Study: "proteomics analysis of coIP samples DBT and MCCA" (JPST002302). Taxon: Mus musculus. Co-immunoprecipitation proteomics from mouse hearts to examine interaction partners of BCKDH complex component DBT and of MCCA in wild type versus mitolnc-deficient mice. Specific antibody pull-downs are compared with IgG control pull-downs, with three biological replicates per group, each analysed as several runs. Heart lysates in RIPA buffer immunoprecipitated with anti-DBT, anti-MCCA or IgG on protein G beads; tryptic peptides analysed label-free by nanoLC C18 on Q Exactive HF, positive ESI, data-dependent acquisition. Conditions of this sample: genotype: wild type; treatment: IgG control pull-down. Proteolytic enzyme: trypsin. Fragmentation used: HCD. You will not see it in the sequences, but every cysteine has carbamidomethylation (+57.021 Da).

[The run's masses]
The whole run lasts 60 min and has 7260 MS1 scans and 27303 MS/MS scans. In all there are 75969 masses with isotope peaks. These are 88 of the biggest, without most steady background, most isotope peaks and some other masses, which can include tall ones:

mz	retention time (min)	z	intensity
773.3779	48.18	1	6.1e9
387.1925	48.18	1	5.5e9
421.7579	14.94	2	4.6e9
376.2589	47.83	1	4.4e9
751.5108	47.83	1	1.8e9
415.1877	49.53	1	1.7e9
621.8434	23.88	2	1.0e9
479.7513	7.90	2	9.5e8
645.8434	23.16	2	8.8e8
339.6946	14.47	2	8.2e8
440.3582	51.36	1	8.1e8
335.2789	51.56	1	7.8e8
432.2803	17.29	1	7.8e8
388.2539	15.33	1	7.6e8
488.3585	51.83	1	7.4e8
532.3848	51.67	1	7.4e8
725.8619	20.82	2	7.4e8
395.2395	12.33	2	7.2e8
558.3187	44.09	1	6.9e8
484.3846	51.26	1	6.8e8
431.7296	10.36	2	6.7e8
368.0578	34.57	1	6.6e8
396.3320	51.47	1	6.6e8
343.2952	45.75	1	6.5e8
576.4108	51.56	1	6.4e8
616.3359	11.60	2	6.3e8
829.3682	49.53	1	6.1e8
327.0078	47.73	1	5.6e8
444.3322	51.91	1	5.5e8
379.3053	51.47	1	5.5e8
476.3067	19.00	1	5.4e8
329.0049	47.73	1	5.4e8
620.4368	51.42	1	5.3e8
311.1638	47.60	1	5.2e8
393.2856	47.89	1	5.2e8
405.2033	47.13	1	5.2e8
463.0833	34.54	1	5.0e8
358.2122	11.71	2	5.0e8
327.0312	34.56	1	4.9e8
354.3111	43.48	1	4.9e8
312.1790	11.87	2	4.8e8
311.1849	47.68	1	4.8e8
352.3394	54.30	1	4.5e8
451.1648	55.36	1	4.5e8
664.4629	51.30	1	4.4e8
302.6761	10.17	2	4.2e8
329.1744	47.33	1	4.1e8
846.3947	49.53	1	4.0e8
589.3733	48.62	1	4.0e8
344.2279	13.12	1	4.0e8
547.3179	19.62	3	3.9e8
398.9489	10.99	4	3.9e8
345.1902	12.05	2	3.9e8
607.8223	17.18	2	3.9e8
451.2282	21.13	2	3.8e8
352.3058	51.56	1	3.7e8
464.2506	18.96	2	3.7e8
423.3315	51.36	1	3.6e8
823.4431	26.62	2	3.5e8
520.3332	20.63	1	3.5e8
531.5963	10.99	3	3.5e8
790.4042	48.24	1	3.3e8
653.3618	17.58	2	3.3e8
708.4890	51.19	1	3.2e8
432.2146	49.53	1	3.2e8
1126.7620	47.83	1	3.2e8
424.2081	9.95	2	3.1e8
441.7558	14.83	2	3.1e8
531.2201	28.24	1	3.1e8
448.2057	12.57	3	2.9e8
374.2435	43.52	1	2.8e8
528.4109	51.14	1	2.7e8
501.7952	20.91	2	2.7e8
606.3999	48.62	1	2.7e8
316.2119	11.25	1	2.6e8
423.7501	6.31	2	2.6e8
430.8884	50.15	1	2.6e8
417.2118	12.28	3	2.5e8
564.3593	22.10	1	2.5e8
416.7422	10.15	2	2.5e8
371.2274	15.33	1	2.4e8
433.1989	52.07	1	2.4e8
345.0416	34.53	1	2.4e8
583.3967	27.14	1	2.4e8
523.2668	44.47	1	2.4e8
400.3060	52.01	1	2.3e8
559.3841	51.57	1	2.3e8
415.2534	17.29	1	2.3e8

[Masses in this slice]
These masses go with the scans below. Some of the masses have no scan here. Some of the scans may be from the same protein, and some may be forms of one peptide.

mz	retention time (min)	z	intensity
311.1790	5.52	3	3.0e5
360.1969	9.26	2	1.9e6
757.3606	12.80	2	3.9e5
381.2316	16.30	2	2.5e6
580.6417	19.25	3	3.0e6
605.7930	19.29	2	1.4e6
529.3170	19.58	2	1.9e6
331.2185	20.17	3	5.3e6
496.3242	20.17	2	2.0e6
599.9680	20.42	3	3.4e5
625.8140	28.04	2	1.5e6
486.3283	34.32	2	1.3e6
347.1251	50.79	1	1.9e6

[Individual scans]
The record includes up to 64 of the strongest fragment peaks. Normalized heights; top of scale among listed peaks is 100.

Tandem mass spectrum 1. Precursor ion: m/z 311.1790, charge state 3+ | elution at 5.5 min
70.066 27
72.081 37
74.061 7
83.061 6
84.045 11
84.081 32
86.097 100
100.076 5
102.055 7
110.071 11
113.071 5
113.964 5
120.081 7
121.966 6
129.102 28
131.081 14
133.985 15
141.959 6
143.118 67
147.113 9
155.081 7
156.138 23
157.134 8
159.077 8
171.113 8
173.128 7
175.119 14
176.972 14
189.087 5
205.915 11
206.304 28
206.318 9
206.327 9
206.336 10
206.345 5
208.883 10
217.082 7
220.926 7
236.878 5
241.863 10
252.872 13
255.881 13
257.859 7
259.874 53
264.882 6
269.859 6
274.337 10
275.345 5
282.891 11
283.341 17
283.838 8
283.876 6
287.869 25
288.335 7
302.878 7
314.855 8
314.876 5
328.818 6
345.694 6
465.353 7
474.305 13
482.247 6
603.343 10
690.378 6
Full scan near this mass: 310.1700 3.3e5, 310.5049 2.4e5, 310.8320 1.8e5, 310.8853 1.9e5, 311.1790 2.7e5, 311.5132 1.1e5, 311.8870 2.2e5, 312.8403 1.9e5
Ions assigned: 147.113 y1 +K; 74.061 y1²⁺; 474.305 y4 +AQK; 603.343 y5 +E; 690.378 y6 +S; 345.694 y6²⁺; 171.113 b2 +GL; 129.102 y1-H2O; 143.118 a2; 84.045 E-H2O immonium; 84.081 K-NH3 immonium; 86.097 L/I immonium; 102.055 E immonium
Proposed peptide: GLASEAQKK
Assignment confidence: 0.95
Also possible: none close
From: Muscular LMNA-interacting protein (Mlip, Q5FW52)

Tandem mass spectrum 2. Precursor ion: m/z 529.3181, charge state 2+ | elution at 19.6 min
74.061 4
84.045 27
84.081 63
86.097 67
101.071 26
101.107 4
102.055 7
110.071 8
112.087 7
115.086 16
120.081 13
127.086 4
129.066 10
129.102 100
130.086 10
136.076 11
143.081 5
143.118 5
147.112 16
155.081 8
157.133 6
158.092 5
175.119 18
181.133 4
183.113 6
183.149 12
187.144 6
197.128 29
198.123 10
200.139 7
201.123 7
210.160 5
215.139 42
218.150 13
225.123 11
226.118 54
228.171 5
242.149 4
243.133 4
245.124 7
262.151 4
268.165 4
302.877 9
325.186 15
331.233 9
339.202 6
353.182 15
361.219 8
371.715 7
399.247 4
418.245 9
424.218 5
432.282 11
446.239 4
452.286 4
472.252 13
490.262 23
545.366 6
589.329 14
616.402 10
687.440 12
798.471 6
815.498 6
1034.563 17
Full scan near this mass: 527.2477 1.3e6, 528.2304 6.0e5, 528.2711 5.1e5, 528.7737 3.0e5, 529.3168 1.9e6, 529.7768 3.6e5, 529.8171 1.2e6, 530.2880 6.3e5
Ions assigned: 147.112 y1 +K; 218.150 y2 +A; 331.233 y3 +L; 432.282 y4 +T; 545.366 y5 +L; 616.402 y6 +A; 687.440 y7 +A; 815.498 y8 +Q; 243.133 b2 +EI; 129.102 y1-H2O; 130.086 y1-NH3; 200.139 y2-H2O; 201.123 y2-NH3; 798.471 y8-NH3; 399.247 y8-H2O²⁺; 225.123 b2-H2O; 353.182 b3-H2O; 424.218 b4-H2O; 102.055 a1; 215.139 a2; 74.061 T immonium; 84.045 E-H2O immonium; 84.081 K-NH3 immonium; 86.097 L/I immonium; 101.071 Q immonium; 101.107 K immonium
Proposed peptide: EIQAALTLAK
Assignment confidence: 0.99
Also possible: none close
From: 3-hydroxyacyl-CoA dehydrogenase type-2 (Hsd17b10, A2AFQ2)

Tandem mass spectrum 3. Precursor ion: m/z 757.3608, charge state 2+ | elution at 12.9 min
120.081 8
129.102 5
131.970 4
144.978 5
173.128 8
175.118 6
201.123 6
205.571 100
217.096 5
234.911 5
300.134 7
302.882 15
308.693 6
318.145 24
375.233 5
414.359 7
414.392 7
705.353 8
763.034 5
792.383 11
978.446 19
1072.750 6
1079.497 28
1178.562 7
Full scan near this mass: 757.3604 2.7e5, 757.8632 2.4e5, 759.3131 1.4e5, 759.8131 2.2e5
Ions assigned: 175.118 y1 +R; 375.233 y3 +TV; 705.353 y7; 792.383 y8 +S; 978.446 y10 +GE; 1079.497 y11 +T; 1178.562 y12 +V; 217.096 b2-H2O; 318.145 b3-H2O; 120.081 F immonium
Proposed peptide: FSTVTGESGSADTVR
Assignment confidence: 0.99
Also possible: none close
From: Catalase (Cat, P24270)

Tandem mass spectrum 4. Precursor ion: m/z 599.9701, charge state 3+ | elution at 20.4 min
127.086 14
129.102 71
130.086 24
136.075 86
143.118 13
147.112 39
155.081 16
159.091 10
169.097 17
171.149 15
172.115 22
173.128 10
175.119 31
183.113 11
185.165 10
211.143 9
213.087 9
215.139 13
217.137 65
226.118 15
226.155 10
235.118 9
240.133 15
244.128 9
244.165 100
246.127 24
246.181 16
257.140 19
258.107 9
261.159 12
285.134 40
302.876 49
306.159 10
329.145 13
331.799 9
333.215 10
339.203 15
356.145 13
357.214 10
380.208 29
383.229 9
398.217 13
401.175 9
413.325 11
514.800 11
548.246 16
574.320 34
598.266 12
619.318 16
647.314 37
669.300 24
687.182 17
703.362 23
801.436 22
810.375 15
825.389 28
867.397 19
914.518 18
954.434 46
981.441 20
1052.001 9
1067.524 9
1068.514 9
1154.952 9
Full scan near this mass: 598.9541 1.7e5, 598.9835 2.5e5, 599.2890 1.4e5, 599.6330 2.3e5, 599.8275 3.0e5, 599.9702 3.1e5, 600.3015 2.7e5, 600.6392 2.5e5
Ions assigned: 147.112 y1 +K; 246.181 y2 +V; 574.320 y5 +AQE; 703.362 y6 +E; 401.175 b3 +ERD; 548.246 b4 +F; 647.314 b5 +V; 810.375 b6 +Y; 867.397 b7 +G; 981.441 b8 +N; 129.102 y1-H2O; 130.086 y1-NH3; 357.214 y3-H2O; 619.318 a5; 329.145 EAQ internal; 136.075 Y immonium
Proposed peptide: ERDFVYGNLEAQEVK selected as M+1
Assignment confidence: 0.90
Also possible: none close
From: F-box only protein 40 (Fbxo40, P62932)

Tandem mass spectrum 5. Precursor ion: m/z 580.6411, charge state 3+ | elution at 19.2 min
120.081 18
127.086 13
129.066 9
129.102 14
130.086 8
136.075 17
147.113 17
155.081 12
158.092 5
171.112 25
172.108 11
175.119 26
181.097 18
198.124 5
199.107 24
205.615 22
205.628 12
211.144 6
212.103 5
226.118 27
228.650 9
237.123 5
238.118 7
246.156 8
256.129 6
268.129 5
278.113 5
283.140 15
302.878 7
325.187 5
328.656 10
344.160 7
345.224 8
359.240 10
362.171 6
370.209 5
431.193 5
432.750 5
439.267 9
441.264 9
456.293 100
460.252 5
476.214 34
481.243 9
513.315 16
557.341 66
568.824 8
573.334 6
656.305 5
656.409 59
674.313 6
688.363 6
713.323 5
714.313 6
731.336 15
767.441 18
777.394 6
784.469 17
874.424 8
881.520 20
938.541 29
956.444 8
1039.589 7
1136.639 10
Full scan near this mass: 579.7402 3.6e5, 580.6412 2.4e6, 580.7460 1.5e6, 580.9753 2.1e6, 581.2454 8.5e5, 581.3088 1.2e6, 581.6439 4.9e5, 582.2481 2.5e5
Ions assigned: 175.119 y1 +R; 246.156 y2 +A; 359.240 y3 +L; 456.293 y4 +P; 228.650 y4²⁺; 557.341 y5 +T; 656.409 y6 +V; 784.469 y7 +Q; 881.520 y8 +P; 441.264 y8²⁺; 938.541 y9 +G; 1039.589 y10 +T; 1136.639 y11 +P; 568.824 y11²⁺; 129.066 b2 +GA; 226.118 b3 +P; 956.444 b10; 158.092 y1-NH3; 439.267 y4-NH3; 767.441 y7-NH3; 432.750 y8-NH3²⁺; 198.124 a3; 127.086 GP-CO internal; 155.081 GP internal; 171.112 PT-CO internal; 181.097 PT-H2O internal; 199.107 PT internal; 211.144 PL internal; 212.103 NP internal; 238.118 PTG-H2O internal; 256.129 PTG internal; 278.113 YN internal; 283.140 GPQ internal; 325.187 PQV internal; 344.160 PTY-H2O internal; 362.171 PTY internal; 476.214 PTYN internal; 481.243 PTGPQ internal; 674.313 PTYNPT internal; 136.075 Y immonium
Proposed peptide: GAPTYNPTGPQVTPLAR
Assignment confidence: 0.75
Also possible: none close

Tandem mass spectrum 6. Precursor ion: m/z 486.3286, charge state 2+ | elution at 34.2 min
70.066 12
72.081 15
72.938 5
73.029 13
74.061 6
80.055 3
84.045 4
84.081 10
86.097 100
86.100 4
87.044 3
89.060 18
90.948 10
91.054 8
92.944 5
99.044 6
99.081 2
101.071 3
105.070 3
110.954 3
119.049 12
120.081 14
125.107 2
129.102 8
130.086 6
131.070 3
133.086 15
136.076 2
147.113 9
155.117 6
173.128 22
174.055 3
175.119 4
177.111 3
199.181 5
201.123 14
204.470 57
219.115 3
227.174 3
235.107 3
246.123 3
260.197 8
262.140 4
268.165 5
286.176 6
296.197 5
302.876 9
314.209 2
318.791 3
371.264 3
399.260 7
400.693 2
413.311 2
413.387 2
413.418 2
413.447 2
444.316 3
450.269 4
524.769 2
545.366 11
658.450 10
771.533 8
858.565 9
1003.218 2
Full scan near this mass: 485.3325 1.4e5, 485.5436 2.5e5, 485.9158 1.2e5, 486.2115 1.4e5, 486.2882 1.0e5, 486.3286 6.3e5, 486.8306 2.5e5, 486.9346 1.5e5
Ions assigned: 147.113 y1 +K; 260.197 y2 +L; 444.316 y4 +AI; 545.366 y5 +T; 658.450 y6 +L; 771.533 y7 +L; 858.565 y8 +S; 201.123 b2 +LS; 314.209 b3 +L; 129.102 y1-H2O; 130.086 y1-NH3; 296.197 b3-H2O; 173.128 a2; 268.165 LTA-H2O internal; 286.176 LTA internal; 399.260 LLTA internal; 74.061 T immonium; 84.081 K-NH3 immonium; 86.097 L/I immonium
Proposed peptide: LSLLTAILK
Assignment confidence: 0.99
Also possible: none close
From: Muscular LMNA-interacting protein (Mlip, Q5FW52)

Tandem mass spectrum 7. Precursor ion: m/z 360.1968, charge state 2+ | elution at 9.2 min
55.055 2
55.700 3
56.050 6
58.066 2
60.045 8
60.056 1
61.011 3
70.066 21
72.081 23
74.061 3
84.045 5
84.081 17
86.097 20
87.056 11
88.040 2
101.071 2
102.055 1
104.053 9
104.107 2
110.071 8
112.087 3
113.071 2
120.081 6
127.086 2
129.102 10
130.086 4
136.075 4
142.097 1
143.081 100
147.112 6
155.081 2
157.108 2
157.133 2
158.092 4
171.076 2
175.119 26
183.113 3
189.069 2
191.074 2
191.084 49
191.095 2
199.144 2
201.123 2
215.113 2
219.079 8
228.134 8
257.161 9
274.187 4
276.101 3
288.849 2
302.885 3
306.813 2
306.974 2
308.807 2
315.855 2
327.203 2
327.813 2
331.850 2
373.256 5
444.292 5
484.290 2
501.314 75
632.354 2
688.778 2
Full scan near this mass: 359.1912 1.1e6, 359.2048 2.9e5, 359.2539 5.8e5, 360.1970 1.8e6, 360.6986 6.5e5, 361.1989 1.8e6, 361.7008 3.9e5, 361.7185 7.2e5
Ions assigned: 175.119 y1 +R; 274.187 y2 +V; 373.256 y3 +V; 444.292 y4 +A; 501.314 y5 +G; 632.354 y6 +M; 219.079 b2 +SM; 276.101 b3 +G; 157.108 y1-H2O; 158.092 y1-NH3; 257.161 y2-NH3; 484.290 y5-NH3; 60.045 a1; 191.084 a2; 189.069 MG internal; 199.144 VV internal; 228.134 GAV internal; 327.203 GAVV internal; 72.081 V immonium; 104.053 M immonium; 112.087 R-NH3 immonium
Proposed peptide: SMGAVVR
Assignment confidence: 0.99
Also possible: none close
From: NAD(P) transhydrogenase, mitochondrial (Nnt, Q61941)

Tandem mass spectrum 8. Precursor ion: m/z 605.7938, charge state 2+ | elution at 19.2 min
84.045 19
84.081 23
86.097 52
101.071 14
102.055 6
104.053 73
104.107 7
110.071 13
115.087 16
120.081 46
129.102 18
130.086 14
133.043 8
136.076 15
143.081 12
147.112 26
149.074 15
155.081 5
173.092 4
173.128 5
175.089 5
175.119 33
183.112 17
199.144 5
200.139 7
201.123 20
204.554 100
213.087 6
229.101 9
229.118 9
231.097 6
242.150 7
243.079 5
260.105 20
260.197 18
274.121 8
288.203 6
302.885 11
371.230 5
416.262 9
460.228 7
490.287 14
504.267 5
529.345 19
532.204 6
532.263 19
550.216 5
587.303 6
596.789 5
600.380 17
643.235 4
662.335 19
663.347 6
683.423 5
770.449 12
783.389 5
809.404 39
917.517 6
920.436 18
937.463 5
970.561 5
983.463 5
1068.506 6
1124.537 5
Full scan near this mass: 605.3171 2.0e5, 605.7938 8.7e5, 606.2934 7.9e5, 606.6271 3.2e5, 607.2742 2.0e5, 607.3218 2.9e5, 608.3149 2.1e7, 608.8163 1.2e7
Ions assigned: 147.112 y1 +K; 260.197 y2 +I; 490.287 y4 +TE; 662.335 y6 +GD; 809.404 y7 +F; 937.463 y8 +Q; 1068.506 y9 +M; 143.081 b2 +AA; 274.121 b3 +M; 129.102 y1-H2O; 130.086 y1-NH3; 371.230 y3-H2O; 587.303 y5-H2O; 920.436 y8-NH3; 460.228 y8-H2O²⁺; 115.087 a2; 596.789 precursor-H2O²⁺; 213.087 TE-H2O internal; 231.097 TE internal; 260.105 MQ internal; 84.045 E-H2O immonium; 84.081 K-NH3 immonium; 86.097 L/I immonium; 101.071 Q immonium; 102.055 E immonium; 104.053 M immonium; 120.081 F immonium
Proposed peptide: AAMQFGDTEIK
Assignment confidence: 0.99
Also possible: none close
From: Heat shock 70 kDa protein 12B (Hspa12b, Q9CZJ2)

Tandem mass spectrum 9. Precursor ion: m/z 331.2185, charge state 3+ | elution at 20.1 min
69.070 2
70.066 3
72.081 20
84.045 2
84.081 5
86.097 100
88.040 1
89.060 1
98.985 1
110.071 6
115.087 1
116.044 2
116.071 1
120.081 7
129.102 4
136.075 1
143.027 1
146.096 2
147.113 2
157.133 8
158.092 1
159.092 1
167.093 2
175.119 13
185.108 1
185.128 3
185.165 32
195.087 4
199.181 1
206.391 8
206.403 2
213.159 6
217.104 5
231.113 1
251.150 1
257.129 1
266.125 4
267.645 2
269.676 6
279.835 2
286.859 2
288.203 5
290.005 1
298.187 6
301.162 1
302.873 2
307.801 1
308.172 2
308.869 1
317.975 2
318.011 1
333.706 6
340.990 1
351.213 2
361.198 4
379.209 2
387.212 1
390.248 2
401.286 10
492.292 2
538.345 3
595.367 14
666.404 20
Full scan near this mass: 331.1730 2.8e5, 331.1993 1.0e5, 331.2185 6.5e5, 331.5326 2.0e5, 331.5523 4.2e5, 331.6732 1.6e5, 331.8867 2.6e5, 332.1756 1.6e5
Ions assigned: 175.119 y1 +R; 288.203 y2 +L; 401.286 y3 +L; 538.345 y4 +H; 269.676 y4²⁺; 595.367 y5 +G; 298.187 y5²⁺; 666.404 y6 +A; 333.706 y6²⁺; 390.248 y7²⁺ +I; 213.159 b2 +LV; 158.092 y1-NH3; 185.165 a2; 157.133 IA-CO internal; 167.093 GH-CO internal; 185.128 IA internal; 195.087 GH internal; 251.150 HL internal; 266.125 AGH internal; 308.172 GHL internal; 379.209 IAGH internal; 72.081 V immonium; 86.097 L/I immonium; 110.071 H immonium
Proposed peptide: LVIAGHLLR
Assignment confidence: 0.99
Also possible: none close
From: Short-chain specific acyl-CoA dehydrogenase, mitochondrial (Acads, Q07417)

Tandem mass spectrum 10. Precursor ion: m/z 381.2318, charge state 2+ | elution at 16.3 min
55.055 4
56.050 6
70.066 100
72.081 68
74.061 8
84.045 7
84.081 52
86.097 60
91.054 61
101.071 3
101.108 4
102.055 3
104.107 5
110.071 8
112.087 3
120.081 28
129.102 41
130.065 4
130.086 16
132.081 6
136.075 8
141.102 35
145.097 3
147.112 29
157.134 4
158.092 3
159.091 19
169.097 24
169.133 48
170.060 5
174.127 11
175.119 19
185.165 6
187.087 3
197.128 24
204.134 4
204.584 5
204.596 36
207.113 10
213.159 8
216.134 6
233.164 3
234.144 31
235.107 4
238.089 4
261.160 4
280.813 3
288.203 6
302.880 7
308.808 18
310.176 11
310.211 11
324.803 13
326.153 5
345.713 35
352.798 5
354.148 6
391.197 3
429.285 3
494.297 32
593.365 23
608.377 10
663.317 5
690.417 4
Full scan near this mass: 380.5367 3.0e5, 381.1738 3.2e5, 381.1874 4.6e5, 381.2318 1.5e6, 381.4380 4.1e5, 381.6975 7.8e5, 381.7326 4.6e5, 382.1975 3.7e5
Ions assigned: 147.112 y1 +K; 234.144 y2 +S; 494.297 y4 +LF; 593.365 y5 +V; 690.417 y6 +P; 345.713 y6²⁺; 169.097 b2 +AP; 129.102 y1-H2O; 130.086 y1-NH3; 216.134 y2-H2O; 141.102 a2; 169.133 PV-CO internal; 185.165 VL-CO internal; 197.128 PV internal; 207.113 FS-CO internal; 213.159 VL internal; 233.164 LF-CO internal; 235.107 FS internal; 261.160 LF internal; 310.211 PVL internal; 70.066 P immonium; 72.081 V immonium; 84.081 K-NH3 immonium; 86.097 L/I immonium; 101.108 K immonium; 120.081 F immonium
Proposed peptide: APVLFSK
Assignment confidence: 0.98
Also possible: none close
From: NAD(P) transhydrogenase, mitochondrial (Nnt, Q61941)

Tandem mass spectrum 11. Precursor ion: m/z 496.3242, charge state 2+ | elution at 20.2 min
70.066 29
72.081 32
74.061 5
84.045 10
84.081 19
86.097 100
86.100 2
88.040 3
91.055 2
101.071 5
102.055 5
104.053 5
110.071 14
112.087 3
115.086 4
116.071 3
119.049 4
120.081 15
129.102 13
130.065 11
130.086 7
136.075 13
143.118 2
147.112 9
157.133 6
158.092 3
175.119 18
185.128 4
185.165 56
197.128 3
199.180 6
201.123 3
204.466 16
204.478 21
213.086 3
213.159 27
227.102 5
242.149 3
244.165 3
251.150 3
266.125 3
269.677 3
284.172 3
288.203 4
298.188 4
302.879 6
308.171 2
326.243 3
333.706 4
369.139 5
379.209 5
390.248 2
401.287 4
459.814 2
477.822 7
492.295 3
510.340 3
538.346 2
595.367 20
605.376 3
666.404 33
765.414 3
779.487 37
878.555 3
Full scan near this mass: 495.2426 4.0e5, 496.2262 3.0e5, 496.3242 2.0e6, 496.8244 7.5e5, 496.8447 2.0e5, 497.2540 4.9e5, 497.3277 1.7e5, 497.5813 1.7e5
Same neutral mass as scan 9, in a different charge state and at about the same time. The peaks in common include that scan's y3, y4, y4²⁺, y5, y5²⁺, y6, y6²⁺ and y7²⁺.
Ions assigned: 175.119 y1 +R; 288.203 y2 +L; 401.287 y3 +L; 538.346 y4 +H; 269.677 y4²⁺; 595.367 y5 +G; 298.188 y5²⁺; 666.404 y6 +A; 333.706 y6²⁺; 779.487 y7 +I; 390.248 y7²⁺; 878.555 y8 +V; 213.159 b2 +LV; 326.243 b3 +I; 158.092 y1-NH3; 185.165 a2; 157.133 IA-CO internal; 185.128 IA internal; 242.149 IAG internal; 251.150 HL internal; 266.125 AGH internal; 308.171 GHL internal; 379.209 IAGH internal; 72.081 V immonium; 86.097 L/I immonium; 110.071 H immonium; 112.087 R-NH3 immonium
Proposed peptide: LVIAGHLLR
Assignment confidence: 0.99
Also possible: none close
From: Short-chain specific acyl-CoA dehydrogenase, mitochondrial (Acads, Q07417)

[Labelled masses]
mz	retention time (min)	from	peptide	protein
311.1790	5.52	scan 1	GLASEAQKK	Mlip
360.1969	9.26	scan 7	SMGAVVR	Nnt
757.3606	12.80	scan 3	FSTVTGESGSADTVR	Cat
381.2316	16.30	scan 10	APVLFSK	Nnt
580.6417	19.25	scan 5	GAPTYNPTGPQVTPLAR (uncertain)	-
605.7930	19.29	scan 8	AAMQFGDTEIK	Hspa12b
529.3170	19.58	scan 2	EIQAALTLAK	Hsd17b10
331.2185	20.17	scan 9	LVIAGHLLR	Acads
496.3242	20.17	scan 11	LVIAGHLLR	Acads
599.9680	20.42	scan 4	ERDFVYGNLEAQEVK selected as M+1	Fbxo40
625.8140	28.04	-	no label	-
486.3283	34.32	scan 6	LSLLTAILK	Mlip
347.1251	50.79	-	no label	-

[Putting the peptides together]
- Scans 1 and 6: 2 peptides of Muscular LMNA-interacting protein (Mlip, Q5FW52). These scans cover residues 302-310 and 393-401 of its 967 residues.
- Scans 7 and 10: 2 peptides of NAD(P) transhydrogenase, mitochondrial (Nnt, Q61941). These scans cover residues 248-254 and 325-331 of its 1086 residues.